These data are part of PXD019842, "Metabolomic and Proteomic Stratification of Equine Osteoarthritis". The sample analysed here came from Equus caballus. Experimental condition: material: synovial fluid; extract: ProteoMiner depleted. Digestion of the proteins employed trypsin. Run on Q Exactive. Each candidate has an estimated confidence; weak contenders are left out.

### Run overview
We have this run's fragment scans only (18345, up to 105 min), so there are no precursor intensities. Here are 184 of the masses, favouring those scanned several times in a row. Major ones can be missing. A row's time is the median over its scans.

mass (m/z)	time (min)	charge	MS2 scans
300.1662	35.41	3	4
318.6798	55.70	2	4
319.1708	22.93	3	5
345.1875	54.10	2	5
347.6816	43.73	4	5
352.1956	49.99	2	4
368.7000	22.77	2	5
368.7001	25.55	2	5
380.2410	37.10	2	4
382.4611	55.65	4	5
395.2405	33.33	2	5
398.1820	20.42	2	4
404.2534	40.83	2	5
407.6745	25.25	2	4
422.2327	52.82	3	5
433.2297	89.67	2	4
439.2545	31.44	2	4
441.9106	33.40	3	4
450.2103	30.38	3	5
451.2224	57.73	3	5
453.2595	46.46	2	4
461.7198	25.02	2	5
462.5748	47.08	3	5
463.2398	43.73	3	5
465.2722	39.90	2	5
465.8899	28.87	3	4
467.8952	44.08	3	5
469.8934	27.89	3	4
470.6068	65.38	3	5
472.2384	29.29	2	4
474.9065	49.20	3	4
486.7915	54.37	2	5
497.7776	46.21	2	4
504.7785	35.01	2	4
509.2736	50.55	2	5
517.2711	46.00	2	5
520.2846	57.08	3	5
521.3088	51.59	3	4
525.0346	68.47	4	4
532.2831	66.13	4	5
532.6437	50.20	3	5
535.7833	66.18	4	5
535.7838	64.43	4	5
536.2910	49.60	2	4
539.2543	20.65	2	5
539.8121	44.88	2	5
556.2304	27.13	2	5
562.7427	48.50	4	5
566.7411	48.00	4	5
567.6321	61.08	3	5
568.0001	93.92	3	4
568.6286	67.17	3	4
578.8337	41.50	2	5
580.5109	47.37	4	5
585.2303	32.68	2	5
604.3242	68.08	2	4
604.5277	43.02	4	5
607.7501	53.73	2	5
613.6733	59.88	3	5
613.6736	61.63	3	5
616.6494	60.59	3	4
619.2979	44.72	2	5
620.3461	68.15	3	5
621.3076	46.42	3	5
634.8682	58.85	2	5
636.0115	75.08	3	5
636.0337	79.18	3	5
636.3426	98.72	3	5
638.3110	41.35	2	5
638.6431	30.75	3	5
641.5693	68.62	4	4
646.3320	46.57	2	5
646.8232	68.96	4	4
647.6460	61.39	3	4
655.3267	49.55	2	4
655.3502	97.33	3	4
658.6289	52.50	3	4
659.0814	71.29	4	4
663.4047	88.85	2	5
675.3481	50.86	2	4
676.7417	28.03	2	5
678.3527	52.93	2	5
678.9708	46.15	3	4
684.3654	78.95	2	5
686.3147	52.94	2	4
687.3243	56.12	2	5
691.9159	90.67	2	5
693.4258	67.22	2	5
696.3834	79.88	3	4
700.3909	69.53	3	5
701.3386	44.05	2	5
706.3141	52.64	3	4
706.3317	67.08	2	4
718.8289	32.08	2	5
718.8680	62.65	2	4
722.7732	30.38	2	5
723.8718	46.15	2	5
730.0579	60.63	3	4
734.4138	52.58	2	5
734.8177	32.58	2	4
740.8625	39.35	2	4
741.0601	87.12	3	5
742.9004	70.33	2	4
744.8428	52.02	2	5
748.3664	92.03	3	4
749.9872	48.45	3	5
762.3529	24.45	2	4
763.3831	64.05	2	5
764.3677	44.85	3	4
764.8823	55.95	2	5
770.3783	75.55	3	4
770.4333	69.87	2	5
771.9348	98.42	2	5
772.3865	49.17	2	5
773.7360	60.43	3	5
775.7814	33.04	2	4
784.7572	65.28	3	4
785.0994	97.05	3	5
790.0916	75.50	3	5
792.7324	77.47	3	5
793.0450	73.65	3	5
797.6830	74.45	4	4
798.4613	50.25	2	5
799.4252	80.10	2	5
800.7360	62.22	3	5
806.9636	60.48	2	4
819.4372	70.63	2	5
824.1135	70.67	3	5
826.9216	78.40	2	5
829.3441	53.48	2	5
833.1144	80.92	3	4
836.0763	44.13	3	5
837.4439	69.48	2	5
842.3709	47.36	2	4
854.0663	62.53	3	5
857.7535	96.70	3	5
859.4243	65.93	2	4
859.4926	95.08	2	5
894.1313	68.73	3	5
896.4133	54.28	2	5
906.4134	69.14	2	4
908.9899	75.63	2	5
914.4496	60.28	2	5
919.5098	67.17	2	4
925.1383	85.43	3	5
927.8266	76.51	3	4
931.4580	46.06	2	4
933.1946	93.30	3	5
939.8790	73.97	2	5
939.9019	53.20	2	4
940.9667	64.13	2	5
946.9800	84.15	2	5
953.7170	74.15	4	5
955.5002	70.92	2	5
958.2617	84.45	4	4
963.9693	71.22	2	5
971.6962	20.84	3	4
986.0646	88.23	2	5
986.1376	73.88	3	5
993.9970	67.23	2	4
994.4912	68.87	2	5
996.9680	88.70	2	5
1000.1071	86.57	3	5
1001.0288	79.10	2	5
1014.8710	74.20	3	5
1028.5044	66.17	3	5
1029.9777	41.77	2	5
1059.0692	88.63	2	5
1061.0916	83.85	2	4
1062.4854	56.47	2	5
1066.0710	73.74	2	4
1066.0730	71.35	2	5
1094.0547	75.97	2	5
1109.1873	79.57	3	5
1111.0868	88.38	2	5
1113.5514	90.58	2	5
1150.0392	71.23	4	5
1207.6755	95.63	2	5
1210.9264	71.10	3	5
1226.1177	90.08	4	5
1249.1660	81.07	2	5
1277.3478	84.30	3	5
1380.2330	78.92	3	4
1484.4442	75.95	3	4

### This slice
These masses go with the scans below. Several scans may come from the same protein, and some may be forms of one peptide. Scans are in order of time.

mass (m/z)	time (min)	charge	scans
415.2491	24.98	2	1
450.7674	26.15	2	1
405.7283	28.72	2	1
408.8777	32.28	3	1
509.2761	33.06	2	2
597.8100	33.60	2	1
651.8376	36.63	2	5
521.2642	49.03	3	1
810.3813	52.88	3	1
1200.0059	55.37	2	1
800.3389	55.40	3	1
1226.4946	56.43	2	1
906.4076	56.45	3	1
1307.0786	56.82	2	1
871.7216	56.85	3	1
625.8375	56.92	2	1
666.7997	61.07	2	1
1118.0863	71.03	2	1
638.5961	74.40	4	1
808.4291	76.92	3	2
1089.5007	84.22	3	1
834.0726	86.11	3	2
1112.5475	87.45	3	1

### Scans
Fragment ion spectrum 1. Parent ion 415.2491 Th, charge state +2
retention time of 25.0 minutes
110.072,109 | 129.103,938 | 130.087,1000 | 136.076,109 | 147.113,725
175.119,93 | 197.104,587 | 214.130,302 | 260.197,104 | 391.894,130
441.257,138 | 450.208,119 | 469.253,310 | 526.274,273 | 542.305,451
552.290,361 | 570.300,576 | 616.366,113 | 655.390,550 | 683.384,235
Rank 1: GRPSATLK, probability 0.99
Protein: Coagulation factor X (F10, F6TDH5)
Annotation:
110.072,109 "?" | 129.103,938 "y1-H2O" | 130.087,1000 "y1-NH3" | 136.076,109 "?" | 147.113,725 "y1"
175.119,93 "?" | 197.104,587 "b2-NH3" | 214.130,302 "b2" | 260.197,104 "y2" | 391.894,130 "?"
441.257,138 "a5" | 450.208,119 "?" | 469.253,310 "b5" | 526.274,273 "?" | 542.305,451 "a6"
552.290,361 "b6-H2O" | 570.300,576 "b6" | 616.366,113 "y6" | 655.390,550 "a7" | 683.384,235 "b7"

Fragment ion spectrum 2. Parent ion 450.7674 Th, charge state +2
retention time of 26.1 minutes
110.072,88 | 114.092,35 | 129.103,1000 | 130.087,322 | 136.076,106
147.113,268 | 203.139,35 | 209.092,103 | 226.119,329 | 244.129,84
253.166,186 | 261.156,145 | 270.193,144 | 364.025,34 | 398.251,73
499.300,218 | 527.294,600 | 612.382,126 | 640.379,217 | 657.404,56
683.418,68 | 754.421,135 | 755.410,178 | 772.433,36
Rank 1: LRQELNK, probability 0.99
Protein: Apolipoprotein A-I (APOA1, A0A9L0RR06)
Annotation:
110.072,88 "?" | 114.092,35 "?" | 129.103,1000 "y1-H2O" | 130.087,322 "y1-NH3" | 136.076,106 "?"
147.113,268 "y1" | 203.139,35 "?" | 209.092,103 "?" | 226.119,329 "?" | 244.129,84 "y2-NH3"
253.166,186 "b2-NH3" | 261.156,145 "y2" | 270.193,144 "b2" | 364.025,34 "?" | 398.251,73 "b3"
499.300,218 "a4" | 527.294,600 "b4" | 612.382,126 "a5" | 640.379,217 "b5" | 657.404,56 "?"
683.418,68 "?" | 754.421,135 "b6" | 755.410,178 "?" | 772.433,36 "?"

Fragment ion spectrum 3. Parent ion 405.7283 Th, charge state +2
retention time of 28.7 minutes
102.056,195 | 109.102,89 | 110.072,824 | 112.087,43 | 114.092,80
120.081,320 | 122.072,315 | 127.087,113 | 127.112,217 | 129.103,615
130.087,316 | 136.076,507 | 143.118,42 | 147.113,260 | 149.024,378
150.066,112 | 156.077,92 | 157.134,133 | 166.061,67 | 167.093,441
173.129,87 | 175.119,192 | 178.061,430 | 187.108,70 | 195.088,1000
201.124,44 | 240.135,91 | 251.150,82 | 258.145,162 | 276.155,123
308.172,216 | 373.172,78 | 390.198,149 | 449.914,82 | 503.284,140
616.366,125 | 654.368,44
Rank 1: GHILNEK, probability 0.99
Protein: ADAM like decysin 1 (ADAMDEC1, A0A3Q2HGK3)
Annotation:
102.056,195 "immonium E" | 109.102,89 "?" | 110.072,824 "immonium H" | 112.087,43 "?" | 114.092,80 "?"
120.081,320 "?" | 122.072,315 "?" | 127.087,113 "?" | 127.112,217 "?" | 129.103,615 "y1-H2O"
130.087,316 "y1-NH3" | 136.076,507 "?" | 143.118,42 "?" | 147.113,260 "y1" | 149.024,378 "?"
150.066,112 "?" | 156.077,92 "?" | 157.134,133 "?" | 166.061,67 "?" | 167.093,441 "a2"
173.129,87 "?" | 175.119,192 "?" | 178.061,430 "?" | 187.108,70 "?" | 195.088,1000 "b2"
201.124,44 "?" | 240.135,91 "?" | 251.150,82 "internal-HI" | 258.145,162 "y2-H2O" | 276.155,123 "y2"
308.172,216 "b3" | 373.172,78 "y3-NH3" | 390.198,149 "y3" | 449.914,82 "?" | 503.284,140 "y4"
616.366,125 "y5" | 654.368,44 "?"

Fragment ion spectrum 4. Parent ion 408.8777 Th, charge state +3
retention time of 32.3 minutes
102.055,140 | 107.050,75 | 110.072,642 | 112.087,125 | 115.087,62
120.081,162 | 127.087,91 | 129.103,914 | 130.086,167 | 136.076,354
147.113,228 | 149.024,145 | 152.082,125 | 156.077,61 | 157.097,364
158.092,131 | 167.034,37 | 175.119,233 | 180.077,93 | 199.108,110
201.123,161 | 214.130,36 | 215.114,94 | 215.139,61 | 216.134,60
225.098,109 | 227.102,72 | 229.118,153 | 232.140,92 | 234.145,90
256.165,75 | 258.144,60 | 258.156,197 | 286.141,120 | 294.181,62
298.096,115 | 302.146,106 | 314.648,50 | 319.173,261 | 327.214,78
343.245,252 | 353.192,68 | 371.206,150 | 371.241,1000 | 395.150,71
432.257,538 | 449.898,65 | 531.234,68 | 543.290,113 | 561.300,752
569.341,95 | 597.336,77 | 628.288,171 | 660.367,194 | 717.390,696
Rank 1: RTLPEPC(+57.02)HSK, probability 0.99
Protein: Kallikrein B1 (KLKB1, A0A9L0S4R5)
Annotation:
102.055,140 "immonium E" | 107.050,75 "?" | 110.072,642 "immonium H" | 112.087,125 "immonium R-NH3" | 115.087,62 "?"
120.081,162 "?" | 127.087,91 "?" | 129.103,914 "y1-H2O" | 130.086,167 "y1-NH3" | 136.076,354 "?"
147.113,228 "y1" | 149.024,145 "?" | 152.082,125 "?" | 156.077,61 "?" | 157.097,364 "?"
158.092,131 "?" | 167.034,37 "?" | 175.119,233 "?" | 180.077,93 "?" | 199.108,110 "?"
201.123,161 "?" | 214.130,36 "?" | 215.114,94 "?" | 215.139,61 "?" | 216.134,60 "y2-H2O"
225.098,109 "?" | 227.102,72 "?" | 229.118,153 "?" | 232.140,92 "?" | 234.145,90 "y2"
256.165,75 "?" | 258.144,60 "?" | 258.156,197 "b2" | 286.141,120 "?" | 294.181,62 "?"
298.096,115 "?" | 302.146,106 "?" | 314.648,50 "y5^2" | 319.173,261 "?" | 327.214,78 "?"
343.245,252 "a3" | 353.192,68 "y3-H2O" | 371.206,150 "y3" | 371.241,1000 "b3" | 395.150,71 "internal-PC(+57.02)H"
432.257,538 "?" | 449.898,65 "?" | 531.234,68 "y4" | 543.290,113 "?" | 561.300,752 "?"
569.341,95 "a5" | 597.336,77 "b5" | 628.288,171 "y5" | 660.367,194 "?" | 717.390,696 "?"
Probable co-eluting peptide: VGVELSGR, 2+, precursor 408.73. Ions: 157.097 (b2), 175.119 (y1), 232.140 (y2), 256.165 (b3), 319.173 (y3), 432.257 (y4), 561.300 (y5), 660.367 (y6), 717.390 (y7)

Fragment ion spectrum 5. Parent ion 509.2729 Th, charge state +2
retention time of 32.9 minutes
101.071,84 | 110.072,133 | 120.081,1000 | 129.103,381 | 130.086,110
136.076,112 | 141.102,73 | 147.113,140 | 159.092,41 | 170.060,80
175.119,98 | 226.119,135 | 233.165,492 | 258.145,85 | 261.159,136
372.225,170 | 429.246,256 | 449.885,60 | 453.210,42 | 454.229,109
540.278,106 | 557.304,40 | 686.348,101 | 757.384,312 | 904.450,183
Rank 1: IFAEQGPQK, probability 0.99
Protein: Tenascin (TNC, A0A3Q2HD92)
Annotation:
101.071,84 "immonium Q" | 110.072,133 "?" | 120.081,1000 "immonium F" | 129.103,381 "y1-H2O" | 130.086,110 "y1-NH3"
136.076,112 "?" | 141.102,73 "?" | 147.113,140 "y1" | 159.092,41 "?" | 170.060,80 "?"
175.119,98 "?" | 226.119,135 "internal-PQ" | 233.165,492 "a2" | 258.145,85 "y2-NH3" | 261.159,136 "b2"
372.225,170 "y3" | 429.246,256 "y4" | 449.885,60 "?" | 453.210,42 "?" | 454.229,109 "?"
540.278,106 "y5-NH3" | 557.304,40 "y5" | 686.348,101 "y6" | 757.384,312 "y7" | 904.450,183 "y8"

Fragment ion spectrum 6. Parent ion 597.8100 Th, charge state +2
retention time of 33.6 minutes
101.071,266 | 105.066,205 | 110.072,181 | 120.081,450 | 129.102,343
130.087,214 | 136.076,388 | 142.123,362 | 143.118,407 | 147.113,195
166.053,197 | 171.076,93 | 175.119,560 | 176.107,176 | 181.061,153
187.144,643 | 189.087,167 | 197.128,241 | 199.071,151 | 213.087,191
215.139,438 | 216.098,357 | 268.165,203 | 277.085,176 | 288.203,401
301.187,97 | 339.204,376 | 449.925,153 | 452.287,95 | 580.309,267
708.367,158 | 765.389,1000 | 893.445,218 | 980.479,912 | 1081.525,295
Rank 1: ITSQGQYELR, probability 0.99
Protein: Tenascin (TNC, A0A3Q2HD92)
Annotation:
101.071,266 "immonium Q" | 105.066,205 "?" | 110.072,181 "?" | 120.081,450 "?" | 129.102,343 "?"
130.087,214 "?" | 136.076,388 "immonium Y" | 142.123,362 "?" | 143.118,407 "?" | 147.113,195 "?"
166.053,197 "?" | 171.076,93 "internal-TS-H2O" | 175.119,560 "y1" | 176.107,176 "?" | 181.061,153 "?"
187.144,643 "a2" | 189.087,167 "internal-TS" | 197.128,241 "b2-H2O" | 199.071,151 "?" | 213.087,191 "?"
215.139,438 "b2" | 216.098,357 "internal-SQ" | 268.165,203 "?" | 277.085,176 "?" | 288.203,401 "y2"
301.187,97 "?" | 339.204,376 "?" | 449.925,153 "?" | 452.287,95 "?" | 580.309,267 "y4"
708.367,158 "y5" | 765.389,1000 "y6" | 893.445,218 "y7" | 980.479,912 "y8" | 1081.525,295 "y9"

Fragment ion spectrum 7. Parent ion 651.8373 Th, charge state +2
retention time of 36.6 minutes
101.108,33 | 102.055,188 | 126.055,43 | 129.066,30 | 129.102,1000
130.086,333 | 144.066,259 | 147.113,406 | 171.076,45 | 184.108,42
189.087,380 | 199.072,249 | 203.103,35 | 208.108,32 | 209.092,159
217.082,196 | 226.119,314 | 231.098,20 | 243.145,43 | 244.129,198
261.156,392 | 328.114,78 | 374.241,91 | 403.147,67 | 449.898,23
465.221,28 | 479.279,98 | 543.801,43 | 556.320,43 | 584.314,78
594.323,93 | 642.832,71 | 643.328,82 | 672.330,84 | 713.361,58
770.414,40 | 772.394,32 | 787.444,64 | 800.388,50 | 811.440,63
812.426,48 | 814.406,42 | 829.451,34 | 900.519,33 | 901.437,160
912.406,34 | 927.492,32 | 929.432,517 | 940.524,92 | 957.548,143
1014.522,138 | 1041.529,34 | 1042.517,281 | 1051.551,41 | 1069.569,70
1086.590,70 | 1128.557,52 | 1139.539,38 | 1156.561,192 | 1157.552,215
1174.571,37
Against scan 2, this peptide measures about 402.14 Da heavier. Recurring here: that scan's y1 and y2. Shifted by that mass: scan 2's b2 to 672.330 (b6 here), b3 to 800.388 (b7 here), b4 to 929.432 (b8 here), b5 to 1042.517 (b9 here), b6 to 1156.561 (b10 here).
Rank 1: DTEGLRQELNK, probability 0.99
Protein: Apolipoprotein A-I (APOA1, A0A9L0RR06)
Annotation:
101.108,33 "immonium K" | 102.055,188 "immonium E" | 126.055,43 "?" | 129.066,30 "?" | 129.102,1000 "y1-H2O"
130.086,333 "y1-NH3" | 144.066,259 "?" | 147.113,406 "y1" | 171.076,45 "?" | 184.108,42 "?"
189.087,380 "a2" | 199.072,249 "b2-H2O" | 203.103,35 "internal-TE-CO" | 208.108,32 "?" | 209.092,159 "?"
217.082,196 "b2" | 226.119,314 "?" | 231.098,20 "internal-TE" | 243.145,43 "y2-H2O" | 244.129,198 "y2-NH3"
261.156,392 "y2" | 328.114,78 "b3-H2O" | 374.241,91 "y3" | 403.147,67 "b4" | 449.898,23 "?"
465.221,28 "b8^2" | 479.279,98 "y8^2" | 543.801,43 "y9^2" | 556.320,43 "?" | 584.314,78 "?"
594.323,93 "y10^2" | 642.832,71 "p-H2O^2" | 643.328,82 "p-NH3^2" | 672.330,84 "b6" | 713.361,58 "?"
770.414,40 "y6-NH3" | 772.394,32 "a7" | 787.444,64 "y6" | 800.388,50 "b7" | 811.440,63 "?"
812.426,48 "?" | 814.406,42 "?" | 829.451,34 "?" | 900.519,33 "y7" | 901.437,160 "a8"
912.406,34 "b8-NH3" | 927.492,32 "?" | 929.432,517 "b8" | 940.524,92 "y8-NH3" | 957.548,143 "y8"
1014.522,138 "a9" | 1041.529,34 "?" | 1042.517,281 "b9" | 1051.551,41 "?" | 1069.569,70 "y9-NH3"
1086.590,70 "y9" | 1128.557,52 "a10" | 1139.539,38 "b10-NH3" | 1156.561,192 "b10" | 1157.552,215 "?"
1174.571,37 "?"

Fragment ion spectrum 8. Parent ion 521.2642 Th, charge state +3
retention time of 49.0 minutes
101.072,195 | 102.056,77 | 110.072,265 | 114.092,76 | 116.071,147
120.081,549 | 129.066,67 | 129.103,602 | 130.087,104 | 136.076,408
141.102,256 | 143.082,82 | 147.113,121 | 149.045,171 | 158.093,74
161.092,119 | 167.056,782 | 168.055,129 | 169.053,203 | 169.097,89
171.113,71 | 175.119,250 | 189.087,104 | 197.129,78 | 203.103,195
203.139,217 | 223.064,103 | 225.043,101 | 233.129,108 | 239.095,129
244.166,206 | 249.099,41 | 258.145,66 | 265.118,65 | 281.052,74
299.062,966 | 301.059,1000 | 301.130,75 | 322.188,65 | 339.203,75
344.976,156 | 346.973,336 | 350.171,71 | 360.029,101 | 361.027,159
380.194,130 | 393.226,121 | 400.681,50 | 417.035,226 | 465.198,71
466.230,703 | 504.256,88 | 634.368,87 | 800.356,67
Rank 1: IEHYEQQIQAFR, probability 0.99
Protein: Complement component C9 (C9, P48770)
Annotation:
101.072,195 "immonium Q" | 102.056,77 "immonium E" | 110.072,265 "immonium H" | 114.092,76 "?" | 116.071,147 "?"
120.081,549 "immonium F" | 129.066,67 "?" | 129.103,602 "?" | 130.087,104 "?" | 136.076,408 "immonium Y"
141.102,256 "?" | 143.082,82 "?" | 147.113,121 "?" | 149.045,171 "?" | 158.093,74 "y1-NH3"
161.092,119 "?" | 167.056,782 "?" | 168.055,129 "?" | 169.053,203 "?" | 169.097,89 "?"
171.113,71 "?" | 175.119,250 "y1" | 189.087,104 "?" | 197.129,78 "?" | 203.103,195 "?"
203.139,217 "?" | 223.064,103 "?" | 225.043,101 "?" | 233.129,108 "?" | 239.095,129 "?"
244.166,206 "?" | 249.099,41 "?" | 258.145,66 "?" | 265.118,65 "?" | 281.052,74 "?"
299.062,966 "?" | 301.059,1000 "?" | 301.130,75 "?" | 322.188,65 "y2" | 339.203,75 "?"
344.976,156 "?" | 346.973,336 "?" | 350.171,71 "?" | 360.029,101 "?" | 361.027,159 "?"
380.194,130 "b3" | 393.226,121 "y3" | 400.681,50 "b6^2" | 417.035,226 "?" | 465.198,71 "?"
466.230,703 "?" | 504.256,88 "y4-NH3" | 634.368,87 "y5" | 800.356,67 "b6"

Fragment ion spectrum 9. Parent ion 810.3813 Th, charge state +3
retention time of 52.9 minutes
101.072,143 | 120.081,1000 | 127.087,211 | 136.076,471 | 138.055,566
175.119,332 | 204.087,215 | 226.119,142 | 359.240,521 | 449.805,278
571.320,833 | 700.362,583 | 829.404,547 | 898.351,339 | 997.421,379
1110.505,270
Rank 1: STDQEEHAVLTFNQEEPDLAR, probability 0.90
Protein: ADAM like decysin 1 (ADAMDEC1, A0A3Q2HGK3)
Annotation:
101.072,143 "immonium Q" | 120.081,1000 "immonium F" | 127.087,211 "?" | 136.076,471 "?" | 138.055,566 "?"
175.119,332 "y1" | 204.087,215 "?" | 226.119,142 "?" | 359.240,521 "y3" | 449.805,278 "?"
571.320,833 "y5" | 700.362,583 "y6" | 829.404,547 "y7" | 898.351,339 "b8" | 997.421,379 "b9"
1110.505,270 "b10"

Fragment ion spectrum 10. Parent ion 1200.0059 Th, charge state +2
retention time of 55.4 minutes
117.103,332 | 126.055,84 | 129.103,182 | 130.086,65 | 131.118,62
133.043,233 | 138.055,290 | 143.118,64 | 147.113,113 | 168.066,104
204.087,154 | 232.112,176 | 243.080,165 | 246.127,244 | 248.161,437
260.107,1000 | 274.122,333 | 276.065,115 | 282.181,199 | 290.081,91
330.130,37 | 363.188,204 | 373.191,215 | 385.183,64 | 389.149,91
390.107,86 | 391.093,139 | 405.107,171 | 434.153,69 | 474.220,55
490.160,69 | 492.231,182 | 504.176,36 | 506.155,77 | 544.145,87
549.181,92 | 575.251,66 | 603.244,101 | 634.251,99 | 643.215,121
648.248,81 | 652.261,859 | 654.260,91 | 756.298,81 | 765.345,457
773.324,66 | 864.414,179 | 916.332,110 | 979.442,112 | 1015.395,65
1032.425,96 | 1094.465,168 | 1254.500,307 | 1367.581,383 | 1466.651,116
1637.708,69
Rank 1: VC(+57.02)IC(+57.02)DNGNVLC(+57.02)DDVIC(+57.02)EDTK, probability 0.99
Protein: Collagen type I alpha 1 chain (COL1A1, A0A9L0RB71)
Annotation:
117.103,332 "?" | 126.055,84 "?" | 129.103,182 "y1-H2O" | 130.086,65 "y1-NH3" | 131.118,62 "?"
133.043,233 "immonium C(cam)" | 138.055,290 "?" | 143.118,64 "?" | 147.113,113 "y1" | 168.066,104 "?"
204.087,154 "?" | 232.112,176 "a2" | 243.080,165 "?" | 246.127,244 "internal-C(+57.02)I-CO" | 248.161,437 "y2"
260.107,1000 "b2" | 274.122,333 "internal-C(+57.02)I" | 276.065,115 "internal-C(+57.02)D" | 282.181,199 "?" | 290.081,91 "internal-C(+57.02)E"
330.130,37 "internal-DDV" | 363.188,204 "y3" | 373.191,215 "b3" | 385.183,64 "internal-NGNV" | 389.149,91 "internal-IC(+57.02)D"
390.107,86 "internal-C(+57.02)DN" | 391.093,139 "internal-C(+57.02)DD" | 405.107,171 "internal-C(+57.02)ED" | 434.153,69 "internal-C(+57.02)IC(+57.02)" | 474.220,55 "y4-H2O"
490.160,69 "internal-C(+57.02)DDV" | 492.231,182 "y4" | 504.176,36 "internal-LC(+57.02)DD" | 506.155,77 "internal-C(+57.02)EDT" | 544.145,87 "?"
549.181,92 "internal-C(+57.02)IC(+57.02)D" | 575.251,66 "?" | 603.244,101 "?" | 634.251,99 "y5-H2O" | 643.215,121 "?"
648.248,81 "b5" | 652.261,859 "y5" | 654.260,91 "?" | 756.298,81 "?" | 765.345,457 "y6"
773.324,66 "?" | 864.414,179 "y7" | 916.332,110 "b8-NH3" | 979.442,112 "y8" | 1015.395,65 "b9-NH3"
1032.425,96 "b9" | 1094.465,168 "y9" | 1254.500,307 "y10" | 1367.581,383 "y11" | 1466.651,116 "y12"
1637.708,69 "y14"

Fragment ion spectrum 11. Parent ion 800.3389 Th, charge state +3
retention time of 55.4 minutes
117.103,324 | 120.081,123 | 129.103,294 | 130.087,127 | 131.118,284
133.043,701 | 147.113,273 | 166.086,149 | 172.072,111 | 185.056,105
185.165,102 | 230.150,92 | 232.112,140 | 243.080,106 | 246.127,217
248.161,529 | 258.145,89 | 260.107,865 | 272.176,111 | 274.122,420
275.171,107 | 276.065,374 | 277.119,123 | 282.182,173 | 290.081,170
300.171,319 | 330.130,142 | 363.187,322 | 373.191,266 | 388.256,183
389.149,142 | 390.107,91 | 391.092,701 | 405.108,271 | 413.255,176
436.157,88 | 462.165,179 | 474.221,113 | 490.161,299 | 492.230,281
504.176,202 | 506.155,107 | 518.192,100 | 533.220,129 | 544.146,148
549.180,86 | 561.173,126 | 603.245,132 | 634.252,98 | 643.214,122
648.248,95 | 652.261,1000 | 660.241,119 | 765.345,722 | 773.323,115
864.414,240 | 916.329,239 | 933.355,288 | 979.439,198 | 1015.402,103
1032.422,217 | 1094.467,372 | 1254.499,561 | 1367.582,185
Same neutral mass as scan 10, in a different charge state and at about the same time. Shared peaks include that scan's y4, y5, y6, y7, y8, y9, y10 and y11.
Rank 1: VC(+57.02)IC(+57.02)DNGNVLC(+57.02)DDVIC(+57.02)EDTK, probability 0.99
Protein: Collagen type I alpha 1 chain (COL1A1, A0A9L0RB71)
Annotation:
117.103,324 "?" | 120.081,123 "?" | 129.103,294 "y1-H2O" | 130.087,127 "y1-NH3" | 131.118,284 "?"
133.043,701 "immonium C(cam)" | 147.113,273 "y1" | 166.086,149 "?" | 172.072,111 "internal-NG" | 185.056,105 "?"
185.165,102 "?" | 230.150,92 "y2-H2O" | 232.112,140 "a2" | 243.080,106 "?" | 246.127,217 "internal-C(+57.02)I-CO"
248.161,529 "y2" | 258.145,89 "?" | 260.107,865 "b2" | 272.176,111 "?" | 274.122,420 "internal-C(+57.02)I"
275.171,107 "?" | 276.065,374 "internal-C(+57.02)D" | 277.119,123 "?" | 282.182,173 "?" | 290.081,170 "internal-C(+57.02)E"
300.171,319 "?" | 330.130,142 "internal-DDV" | 363.187,322 "y3" | 373.191,266 "b3" | 388.256,183 "?"
389.149,142 "internal-IC(+57.02)D" | 390.107,91 "internal-C(+57.02)DN" | 391.092,701 "internal-C(+57.02)DD" | 405.108,271 "internal-C(+57.02)ED" | 413.255,176 "?"
436.157,88 "?" | 462.165,179 "?" | 474.221,113 "y4-H2O" | 490.161,299 "internal-C(+57.02)DDV" | 492.230,281 "y4"
504.176,202 "internal-LC(+57.02)DD" | 506.155,107 "internal-C(+57.02)EDT" | 518.192,100 "internal-IC(+57.02)ED" | 533.220,129 "b4" | 544.146,148 "?"
549.180,86 "internal-C(+57.02)IC(+57.02)D" | 561.173,126 "?" | 603.245,132 "?" | 634.252,98 "y5-H2O" | 643.214,122 "?"
648.248,95 "b5" | 652.261,1000 "y5" | 660.241,119 "?" | 765.345,722 "y6" | 773.323,115 "?"
864.414,240 "y7" | 916.329,239 "b8-NH3" | 933.355,288 "b8" | 979.439,198 "y8" | 1015.402,103 "b9-NH3"
1032.422,217 "b9" | 1094.467,372 "y9" | 1254.499,561 "y10" | 1367.582,185 "y11"

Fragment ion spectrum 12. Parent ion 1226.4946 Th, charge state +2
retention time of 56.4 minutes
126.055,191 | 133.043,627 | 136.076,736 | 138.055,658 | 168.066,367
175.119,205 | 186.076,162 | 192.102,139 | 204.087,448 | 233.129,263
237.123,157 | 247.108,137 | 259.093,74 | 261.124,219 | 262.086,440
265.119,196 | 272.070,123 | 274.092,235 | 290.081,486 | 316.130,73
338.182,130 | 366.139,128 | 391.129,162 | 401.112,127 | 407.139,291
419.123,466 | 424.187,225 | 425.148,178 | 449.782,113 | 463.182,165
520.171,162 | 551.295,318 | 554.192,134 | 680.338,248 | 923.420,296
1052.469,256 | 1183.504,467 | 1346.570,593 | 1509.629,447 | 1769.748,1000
Rank 1: YTC(+57.02)EEPYYYMENEEGGVYR, probability 0.99
Protein: Complement C1s subcomponent (C1S, A0A9L0SXE9)
Annotation:
126.055,191 "?" | 133.043,627 "immonium C(cam)" | 136.076,736 "immonium Y" | 138.055,658 "?" | 168.066,367 "?"
175.119,205 "y1" | 186.076,162 "?" | 192.102,139 "?" | 204.087,448 "?" | 233.129,263 "internal-PY-CO"
237.123,157 "a2" | 247.108,137 "b2-H2O" | 259.093,74 "internal-EE" | 261.124,219 "internal-PY" | 262.086,440 "internal-TC(+57.02)"
265.119,196 "b2" | 272.070,123 "internal-C(+57.02)E-H2O" | 274.092,235 "?" | 290.081,486 "internal-C(+57.02)E" | 316.130,73 "?"
338.182,130 "y2" | 366.139,128 "?" | 391.129,162 "internal-TC(+57.02)E" | 401.112,127 "internal-C(+57.02)EE-H2O" | 407.139,291 "b3-H2O"
419.123,466 "internal-C(+57.02)EE" | 424.187,225 "internal-PYY" | 425.148,178 "b3" | 449.782,113 "?" | 463.182,165 "?"
520.171,162 "internal-TC(+57.02)EE" | 551.295,318 "y5" | 554.192,134 "b4" | 680.338,248 "y6" | 923.420,296 "y8"
1052.469,256 "y9" | 1183.504,467 "y10" | 1346.570,593 "y11" | 1509.629,447 "y12" | 1769.748,1000 "y14"

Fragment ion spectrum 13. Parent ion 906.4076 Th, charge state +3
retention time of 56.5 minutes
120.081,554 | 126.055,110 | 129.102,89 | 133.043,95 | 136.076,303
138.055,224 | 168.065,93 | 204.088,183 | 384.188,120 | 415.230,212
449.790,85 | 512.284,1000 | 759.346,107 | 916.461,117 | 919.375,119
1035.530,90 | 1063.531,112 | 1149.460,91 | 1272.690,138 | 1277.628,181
Rank 1: GRVPAGQSYFVDFGSTEC(+57.02)SC(+57.02)PPGGGK, probability 0.90
Protein: Fibulin-2 (FBLN2, F6YCN2)
Annotation:
120.081,554 "immonium F" | 126.055,110 "?" | 129.102,89 "y1-H2O" | 133.043,95 "immonium C(cam)" | 136.076,303 "immonium Y"
138.055,224 "?" | 168.065,93 "?" | 204.088,183 "?" | 384.188,120 "?" | 415.230,212 "y5"
449.790,85 "?" | 512.284,1000 "y6" | 759.346,107 "y8" | 916.461,117 "b9" | 919.375,119 "y9"
1035.530,90 "a10" | 1063.531,112 "b10" | 1149.460,91 "y11" | 1272.690,138 "?" | 1277.628,181 "b12"

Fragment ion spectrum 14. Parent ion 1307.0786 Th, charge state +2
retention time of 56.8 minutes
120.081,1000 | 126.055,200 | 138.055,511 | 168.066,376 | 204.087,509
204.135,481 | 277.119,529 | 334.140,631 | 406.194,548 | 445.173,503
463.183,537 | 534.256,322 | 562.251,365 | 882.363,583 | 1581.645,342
Rank 1: EGFEVVQGSVSSTNFYSTC(+57.02)QSN(+0.98)GK, probability 0.90
Protein: Complement C1s subcomponent (C1S, A0A9L0SXE9)
Annotation:
120.081,1000 "immonium F" | 126.055,200 "?" | 138.055,511 "?" | 168.066,376 "?" | 204.087,509 "?"
204.135,481 "y2" | 277.119,529 "internal-FE" | 334.140,631 "b3" | 406.194,548 "y4" | 445.173,503 "b4-H2O"
463.183,537 "b4" | 534.256,322 "y5" | 562.251,365 "b5" | 882.363,583 "y8" | 1581.645,342 "y14"

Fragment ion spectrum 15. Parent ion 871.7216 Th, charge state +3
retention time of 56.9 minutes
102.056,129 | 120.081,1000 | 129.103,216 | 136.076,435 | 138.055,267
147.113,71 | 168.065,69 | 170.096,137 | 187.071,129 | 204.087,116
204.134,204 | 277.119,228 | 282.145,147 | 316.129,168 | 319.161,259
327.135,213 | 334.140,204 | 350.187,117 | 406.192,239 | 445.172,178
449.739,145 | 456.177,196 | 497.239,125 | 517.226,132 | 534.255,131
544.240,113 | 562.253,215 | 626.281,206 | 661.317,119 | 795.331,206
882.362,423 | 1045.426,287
Same neutral mass as scan 14, in a different charge state and at about the same time. Shared peaks include that scan's b3, b5, y2, y4, y5 and y8.
Rank 1: EGFEVVQGSVSSTNFYSTC(+57.02)QSN(+0.98)GK, probability 0.99
Protein: Complement C1s subcomponent (C1S, A0A9L0SXE9)
Annotation:
102.056,129 "a1" | 120.081,1000 "immonium F" | 129.103,216 "y1-H2O" | 136.076,435 "immonium Y" | 138.055,267 "?"
147.113,71 "y1" | 168.065,69 "?" | 170.096,137 "?" | 187.071,129 "b2" | 204.087,116 "?"
204.134,204 "y2" | 277.119,228 "internal-FE" | 282.145,147 "?" | 316.129,168 "b3-H2O" | 319.161,259 "y3"
327.135,213 "?" | 334.140,204 "b3" | 350.187,117 "?" | 406.192,239 "y4" | 445.172,178 "b4-H2O"
449.739,145 "?" | 456.177,196 "?" | 497.239,125 "?" | 517.226,132 "y5-NH3" | 534.255,131 "y5"
544.240,113 "b5-H2O" | 562.253,215 "b5" | 626.281,206 "?" | 661.317,119 "b6" | 795.331,206 "y7"
882.362,423 "y8" | 1045.426,287 "y9"

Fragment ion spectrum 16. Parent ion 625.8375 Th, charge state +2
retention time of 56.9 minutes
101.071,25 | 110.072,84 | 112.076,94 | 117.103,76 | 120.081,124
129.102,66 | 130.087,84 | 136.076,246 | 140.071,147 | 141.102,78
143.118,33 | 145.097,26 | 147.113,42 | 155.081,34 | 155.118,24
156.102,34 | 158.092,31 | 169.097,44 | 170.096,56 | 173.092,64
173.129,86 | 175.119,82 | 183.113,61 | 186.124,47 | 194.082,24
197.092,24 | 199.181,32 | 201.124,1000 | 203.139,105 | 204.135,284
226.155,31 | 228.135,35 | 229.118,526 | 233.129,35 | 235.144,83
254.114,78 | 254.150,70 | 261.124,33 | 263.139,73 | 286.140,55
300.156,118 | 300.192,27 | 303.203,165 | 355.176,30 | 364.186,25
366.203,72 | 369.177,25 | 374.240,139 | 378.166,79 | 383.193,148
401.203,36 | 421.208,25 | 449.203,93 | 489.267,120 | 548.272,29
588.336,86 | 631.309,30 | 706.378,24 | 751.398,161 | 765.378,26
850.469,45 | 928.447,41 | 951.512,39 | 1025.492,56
Rank 1: EVATLFDTVQK, probability 0.95
Protein: Condensin-2 complex subunit G2 (NCAPG2, A0A9L0R850)
Annotation:
101.071,25 "immonium Q" | 110.072,84 "?" | 112.076,94 "?" | 117.103,76 "?" | 120.081,124 "immonium F"
129.102,66 "y1-H2O" | 130.087,84 "y1-NH3" | 136.076,246 "?" | 140.071,147 "?" | 141.102,78 "?"
143.118,33 "?" | 145.097,26 "?" | 147.113,42 "y1" | 155.081,34 "?" | 155.118,24 "?"
156.102,34 "?" | 158.092,31 "?" | 169.097,44 "?" | 170.096,56 "?" | 173.092,64 "?"
173.129,86 "?" | 175.119,82 "?" | 183.113,61 "?" | 186.124,47 "?" | 194.082,24 "?"
197.092,24 "?" | 199.181,32 "?" | 201.124,1000 "a2" | 203.139,105 "?" | 204.135,284 "?"
226.155,31 "?" | 228.135,35 "?" | 229.118,526 "b2" | 233.129,35 "?" | 235.144,83 "?"
254.114,78 "?" | 254.150,70 "?" | 261.124,33 "?" | 263.139,73 "?" | 286.140,55 "?"
300.156,118 "b3" | 300.192,27 "?" | 303.203,165 "?" | 355.176,30 "?" | 364.186,25 "?"
366.203,72 "?" | 369.177,25 "?" | 374.240,139 "y3" | 378.166,79 "?" | 383.193,148 "b4-H2O"
401.203,36 "b4" | 421.208,25 "?" | 449.203,93 "?" | 489.267,120 "?" | 548.272,29 "?"
588.336,86 "?" | 631.309,30 "?" | 706.378,24 "?" | 751.398,161 "?" | 765.378,26 "?"
850.469,45 "y7" | 928.447,41 "?" | 951.512,39 "y8" | 1025.492,56 "?"

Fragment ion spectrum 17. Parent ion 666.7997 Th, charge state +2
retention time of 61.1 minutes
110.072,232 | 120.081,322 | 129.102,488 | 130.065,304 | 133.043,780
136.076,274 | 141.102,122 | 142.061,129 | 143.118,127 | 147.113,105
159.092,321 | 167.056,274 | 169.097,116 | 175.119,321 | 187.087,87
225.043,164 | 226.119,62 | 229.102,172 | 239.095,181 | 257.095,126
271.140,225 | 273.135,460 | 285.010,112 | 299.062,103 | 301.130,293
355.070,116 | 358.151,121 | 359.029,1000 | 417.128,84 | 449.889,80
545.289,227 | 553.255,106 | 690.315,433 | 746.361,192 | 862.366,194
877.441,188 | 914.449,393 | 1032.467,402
Rank 1: NWGLGDHAFC(+57.02)R, probability 0.99
Protein: Coagulation factor XII (F12, F7DGR1)
Annotation:
110.072,232 "immonium H" | 120.081,322 "immonium F" | 129.102,488 "?" | 130.065,304 "?" | 133.043,780 "immonium C(cam)"
136.076,274 "?" | 141.102,122 "?" | 142.061,129 "?" | 143.118,127 "?" | 147.113,105 "?"
159.092,321 "immonium W" | 167.056,274 "?" | 169.097,116 "?" | 175.119,321 "y1" | 187.087,87 "?"
225.043,164 "?" | 226.119,62 "?" | 229.102,172 "?" | 239.095,181 "?" | 257.095,126 "?"
271.140,225 "?" | 273.135,460 "a2" | 285.010,112 "?" | 299.062,103 "?" | 301.130,293 "b2"
355.070,116 "?" | 358.151,121 "b3" | 359.029,1000 "?" | 417.128,84 "?" | 449.889,80 "?"
545.289,227 "?" | 553.255,106 "y4" | 690.315,433 "y5" | 746.361,192 "?" | 862.366,194 "y7"
877.441,188 "?" | 914.449,393 "?" | 1032.467,402 "y9"

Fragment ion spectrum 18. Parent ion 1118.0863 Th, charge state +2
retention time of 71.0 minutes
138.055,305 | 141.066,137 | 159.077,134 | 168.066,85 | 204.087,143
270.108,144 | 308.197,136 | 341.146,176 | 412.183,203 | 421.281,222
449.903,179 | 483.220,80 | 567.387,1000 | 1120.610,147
Rank 1: GTEAAAGTLTEITAYSMPPIIK, probability 0.60; alternatively something else, probability 0.40
Protein: Serpin family A member 10 (SERPINA10, A0A5F5Q4D2), if the peptide is right
Annotation:
138.055,305 "?" | 141.066,137 "b2-H2O" | 159.077,134 "b2" | 168.066,85 "?" | 204.087,143 "?"
270.108,144 "b3-H2O" | 308.197,136 "internal-PPI" | 341.146,176 "b4-H2O" | 412.183,203 "b5-H2O" | 421.281,222 "internal-PPII"
449.903,179 "?" | 483.220,80 "b6-H2O" | 567.387,1000 "y5" | 1120.610,147 "y10"

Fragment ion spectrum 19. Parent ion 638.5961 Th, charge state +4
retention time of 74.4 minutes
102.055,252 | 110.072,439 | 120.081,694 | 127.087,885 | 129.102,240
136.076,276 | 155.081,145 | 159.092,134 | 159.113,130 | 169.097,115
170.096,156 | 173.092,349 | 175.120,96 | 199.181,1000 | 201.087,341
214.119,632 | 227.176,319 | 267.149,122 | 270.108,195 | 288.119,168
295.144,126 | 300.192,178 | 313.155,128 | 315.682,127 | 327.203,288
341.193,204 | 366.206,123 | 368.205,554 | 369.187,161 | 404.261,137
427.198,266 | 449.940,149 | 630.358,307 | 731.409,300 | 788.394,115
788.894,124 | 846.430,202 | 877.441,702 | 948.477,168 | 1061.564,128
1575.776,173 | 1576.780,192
Rank 1: LIAESVIIHPGWEFLDTPETRK, probability 0.90
Protein: Complement C1s subcomponent (C1S, A0A9L0SXE9)
Annotation:
102.055,252 "immonium E" | 110.072,439 "immonium H" | 120.081,694 "immonium F" | 127.087,885 "?" | 129.102,240 "y1-H2O"
136.076,276 "?" | 155.081,145 "?" | 159.092,134 "immonium W" | 159.113,130 "?" | 169.097,115 "?"
170.096,156 "?" | 173.092,349 "?" | 175.120,96 "?" | 199.181,1000 "a2" | 201.087,341 "?"
214.119,632 "?" | 227.176,319 "b2" | 267.149,122 "?" | 270.108,195 "internal-AES-H2O" | 288.119,168 "internal-AES"
295.144,126 "?" | 300.192,178 "internal-SVI" | 313.155,128 "?" | 315.682,127 "y5^2" | 327.203,288 "?"
341.193,204 "?" | 366.206,123 "y6^2" | 368.205,554 "?" | 369.187,161 "?" | 404.261,137 "y3"
427.198,266 "?" | 449.940,149 "?" | 630.358,307 "y5" | 731.409,300 "y6" | 788.394,115 "y13^2"
788.894,124 "y13^2 isotope" | 846.430,202 "y7" | 877.441,702 "?" | 948.477,168 "?" | 1061.564,128 "?"
1575.776,173 "y13" | 1576.780,192 "y13 isotope"
Probable co-eluting peptide: VNLAPFSEELR, 2+, precursor 637.84. Ions: 175.120 (y1), 214.119 (b2), 327.203 (b3), 877.441 (y7), 948.477 (y8), 1061.564 (y9)

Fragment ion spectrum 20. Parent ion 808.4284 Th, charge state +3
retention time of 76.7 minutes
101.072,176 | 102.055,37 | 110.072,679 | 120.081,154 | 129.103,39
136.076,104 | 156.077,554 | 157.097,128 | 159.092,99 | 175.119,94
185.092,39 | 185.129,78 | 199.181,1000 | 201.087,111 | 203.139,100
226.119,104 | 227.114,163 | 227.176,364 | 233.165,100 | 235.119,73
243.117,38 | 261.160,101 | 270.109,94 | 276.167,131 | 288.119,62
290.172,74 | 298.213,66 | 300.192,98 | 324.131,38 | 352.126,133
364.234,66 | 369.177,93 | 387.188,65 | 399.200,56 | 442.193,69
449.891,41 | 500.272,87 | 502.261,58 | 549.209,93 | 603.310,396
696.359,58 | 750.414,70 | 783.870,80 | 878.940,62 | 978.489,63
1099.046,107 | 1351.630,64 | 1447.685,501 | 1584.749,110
Relative to scan 19, the neutral mass is about 128.09 Da lighter. Shared peaks include that scan's b2. Shifted by that mass: that scan's y3 to 276.167 (y2 here), y5 to 502.261 (y4 here), y6 to 603.310 (y5 here), y13 to 1447.685 (y12 here).
Rank 1: LIAESVIIHPGWEFLDTPETR, probability 0.90
Protein: Complement C1s subcomponent (C1S, A0A9L0SXE9)
Annotation:
101.072,176 "?" | 102.055,37 "immonium E" | 110.072,679 "immonium H" | 120.081,154 "immonium F" | 129.103,39 "?"
136.076,104 "?" | 156.077,554 "?" | 157.097,128 "?" | 159.092,99 "immonium W" | 175.119,94 "y1"
185.092,39 "?" | 185.129,78 "internal-IA" | 199.181,1000 "a2" | 201.087,111 "internal-AE" | 203.139,100 "?"
226.119,104 "?" | 227.114,163 "?" | 227.176,364 "b2" | 233.165,100 "internal-FL-CO" | 235.119,73 "internal-HP"
243.117,38 "?" | 261.160,101 "internal-FL" | 270.109,94 "internal-AES-H2O" | 276.167,131 "y2" | 288.119,62 "internal-AES"
290.172,74 "?" | 298.213,66 "b3" | 300.192,98 "internal-SVI" | 324.131,38 "?" | 352.126,133 "?"
364.234,66 "internal-IIH" | 369.177,93 "?" | 387.188,65 "internal-AESV" | 399.200,56 "?" | 442.193,69 "?"
449.891,41 "?" | 500.272,87 "?" | 502.261,58 "y4" | 549.209,93 "?" | 603.310,396 "y5"
696.359,58 "?" | 750.414,70 "?" | 783.870,80 "y13-H2O^2" | 878.940,62 "?" | 978.489,63 "y8"
1099.046,107 "y19^2" | 1351.630,64 "?" | 1447.685,501 "y12" | 1584.749,110 "y13"

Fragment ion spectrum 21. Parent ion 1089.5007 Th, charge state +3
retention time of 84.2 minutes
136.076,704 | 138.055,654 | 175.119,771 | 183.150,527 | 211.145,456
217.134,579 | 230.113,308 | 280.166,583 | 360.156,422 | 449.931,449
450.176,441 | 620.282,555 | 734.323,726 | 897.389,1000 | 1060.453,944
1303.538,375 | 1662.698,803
Rank 1: TAGYGINILGMDPLSTPFDNEYYNGLC(+57.02)DR, probability 0.90
Protein: Complement component C9 (C9, P48770)
Annotation:
136.076,704 "immonium Y" | 138.055,654 "?" | 175.119,771 "y1" | 183.150,527 "internal-PL-CO" | 211.145,456 "internal-PL"
217.134,579 "?" | 230.113,308 "b3" | 280.166,583 "?" | 360.156,422 "internal-PFD" | 449.931,449 "?"
450.176,441 "y3" | 620.282,555 "y5" | 734.323,726 "y6" | 897.389,1000 "y7" | 1060.453,944 "y8"
1303.538,375 "y10" | 1662.698,803 "y13"

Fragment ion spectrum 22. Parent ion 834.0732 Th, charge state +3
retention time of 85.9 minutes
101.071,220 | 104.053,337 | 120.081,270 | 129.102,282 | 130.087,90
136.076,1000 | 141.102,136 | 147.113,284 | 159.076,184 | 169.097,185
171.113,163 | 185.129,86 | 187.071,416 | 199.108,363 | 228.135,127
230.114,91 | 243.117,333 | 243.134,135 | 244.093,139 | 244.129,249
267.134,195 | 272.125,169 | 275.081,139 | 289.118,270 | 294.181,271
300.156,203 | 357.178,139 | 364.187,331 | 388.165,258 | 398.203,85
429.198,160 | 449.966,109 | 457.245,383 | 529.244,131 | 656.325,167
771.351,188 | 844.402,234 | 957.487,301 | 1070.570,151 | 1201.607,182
Rank 1: DALENIDPATQMMILNC(+57.02)IYFK, probability 0.99
Protein: Serpin family D member 1 (SERPIND1, F7BM31)
Annotation:
101.071,220 "immonium Q" | 104.053,337 "immonium M" | 120.081,270 "immonium F" | 129.102,282 "y1-H2O" | 130.087,90 "y1-NH3"
136.076,1000 "immonium Y" | 141.102,136 "internal-PA-CO" | 147.113,284 "y1" | 159.076,184 "a2" | 169.097,185 "internal-PA"
171.113,163 "?" | 185.129,86 "internal-AL" | 187.071,416 "b2" | 199.108,363 "?" | 228.135,127 "internal-NI"
230.114,91 "internal-TQ" | 243.117,333 "?" | 243.134,135 "internal-LE" | 244.093,139 "internal-EN" | 244.129,249 "?"
267.134,195 "?" | 272.125,169 "?" | 275.081,139 "internal-NC(+57.02)" | 289.118,270 "?" | 294.181,271 "y2"
300.156,203 "b3" | 357.178,139 "internal-LEN" | 364.187,331 "?" | 388.165,258 "internal-LNC(+57.02)" | 398.203,85 "internal-PATQ"
429.198,160 "b4" | 449.966,109 "?" | 457.245,383 "y3" | 529.244,131 "internal-PATQM" | 656.325,167 "b6"
771.351,188 "b7" | 844.402,234 "y6" | 957.487,301 "y7" | 1070.570,151 "y8" | 1201.607,182 "y9"

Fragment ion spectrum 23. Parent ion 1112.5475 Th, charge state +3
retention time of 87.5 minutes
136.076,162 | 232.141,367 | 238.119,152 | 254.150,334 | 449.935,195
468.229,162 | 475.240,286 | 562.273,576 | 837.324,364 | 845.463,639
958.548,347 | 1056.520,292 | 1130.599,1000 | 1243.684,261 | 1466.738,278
Rank 1: MGPTVSPIC(+57.02)LPGTSSEYDLSLGDLGLISGWGR, probability 0.90
Protein: Complement C1s subcomponent (C1S, A0A9L0SXE9)
Annotation:
136.076,162 "immonium Y" | 232.141,367 "y2" | 238.119,152 "?" | 254.150,334 "?" | 449.935,195 "?"
468.229,162 "b5-H2O" | 475.240,286 "y4" | 562.273,576 "y5" | 837.324,364 "?" | 845.463,639 "y8"
958.548,347 "y9" | 1056.520,292 "b10" | 1130.599,1000 "y11" | 1243.684,261 "y12" | 1466.738,278 "y28-NH3^2"

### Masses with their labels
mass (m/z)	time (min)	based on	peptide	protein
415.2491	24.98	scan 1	GRPSATLK	F10
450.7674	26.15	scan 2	LRQELNK	APOA1
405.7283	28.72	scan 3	GHILNEK	ADAMDEC1
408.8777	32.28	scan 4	RTLPEPC(+57.02)HSK	KLKB1
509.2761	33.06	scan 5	IFAEQGPQK	TNC
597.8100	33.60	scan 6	ITSQGQYELR	TNC
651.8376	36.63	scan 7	DTEGLRQELNK	APOA1
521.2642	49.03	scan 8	IEHYEQQIQAFR	C9
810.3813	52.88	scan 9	STDQEEHAVLTFNQEEPDLAR	ADAMDEC1
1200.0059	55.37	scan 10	VC(+57.02)IC(+57.02)DNGNVLC(+57.02)DDVIC(+57.02)EDTK	COL1A1
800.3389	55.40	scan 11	VC(+57.02)IC(+57.02)DNGNVLC(+57.02)DDVIC(+57.02)EDTK	COL1A1
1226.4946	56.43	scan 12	YTC(+57.02)EEPYYYMENEEGGVYR	C1S
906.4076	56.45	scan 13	GRVPAGQSYFVDFGSTEC(+57.02)SC(+57.02)PPGGGK	FBLN2
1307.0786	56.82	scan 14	EGFEVVQGSVSSTNFYSTC(+57.02)QSN(+0.98)GK	C1S
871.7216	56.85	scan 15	EGFEVVQGSVSSTNFYSTC(+57.02)QSN(+0.98)GK	C1S
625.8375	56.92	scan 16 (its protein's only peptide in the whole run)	EVATLFDTVQK	NCAPG2 (rests on one peptide)
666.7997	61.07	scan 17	NWGLGDHAFC(+57.02)R	F12
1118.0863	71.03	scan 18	GTEAAAGTLTEITAYSMPPIIK (uncertain)	SERPINA10, if the peptide is right
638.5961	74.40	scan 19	LIAESVIIHPGWEFLDTPETRK	C1S
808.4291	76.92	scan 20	LIAESVIIHPGWEFLDTPETR	C1S
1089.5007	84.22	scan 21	TAGYGINILGMDPLSTPFDNEYYNGLC(+57.02)DR	C9
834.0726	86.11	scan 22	DALENIDPATQMMILNC(+57.02)IYFK	SERPIND1
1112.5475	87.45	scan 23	MGPTVSPIC(+57.02)LPGTSSEYDLSLGDLGLISGWGR	C1S

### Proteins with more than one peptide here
- Scans 2 and 7: 2 peptides of Apolipoprotein A-I (APOA1, A0A9L0RR06). These scans cover residues 101-111 of its 251 residues.
- Scans 3 and 9: 2 peptides of ADAM like decysin 1 (ADAMDEC1, A0A3Q2HGK3). These scans cover residues 128-134 and 164-184 of its 507 residues.
- Scans 5 and 6: 2 peptides of Tenascin (TNC, A0A3Q2HD92). These scans cover residues 2050-2058 and 2247-2256 of its 2384 residues.
- Scans 8 and 21: 2 peptides of Complement component C9 (C9, P48770). These scans cover residues 155-183 and 214-225 of its 547 residues.
- Scans 12, 14, 15, 19, 20 and 23: 5 peptides of Complement C1s subcomponent (C1S, A0A9L0SXE9). These scans cover residues 344-367, 405-423, 524-545 and 562-593 of its 710 residues.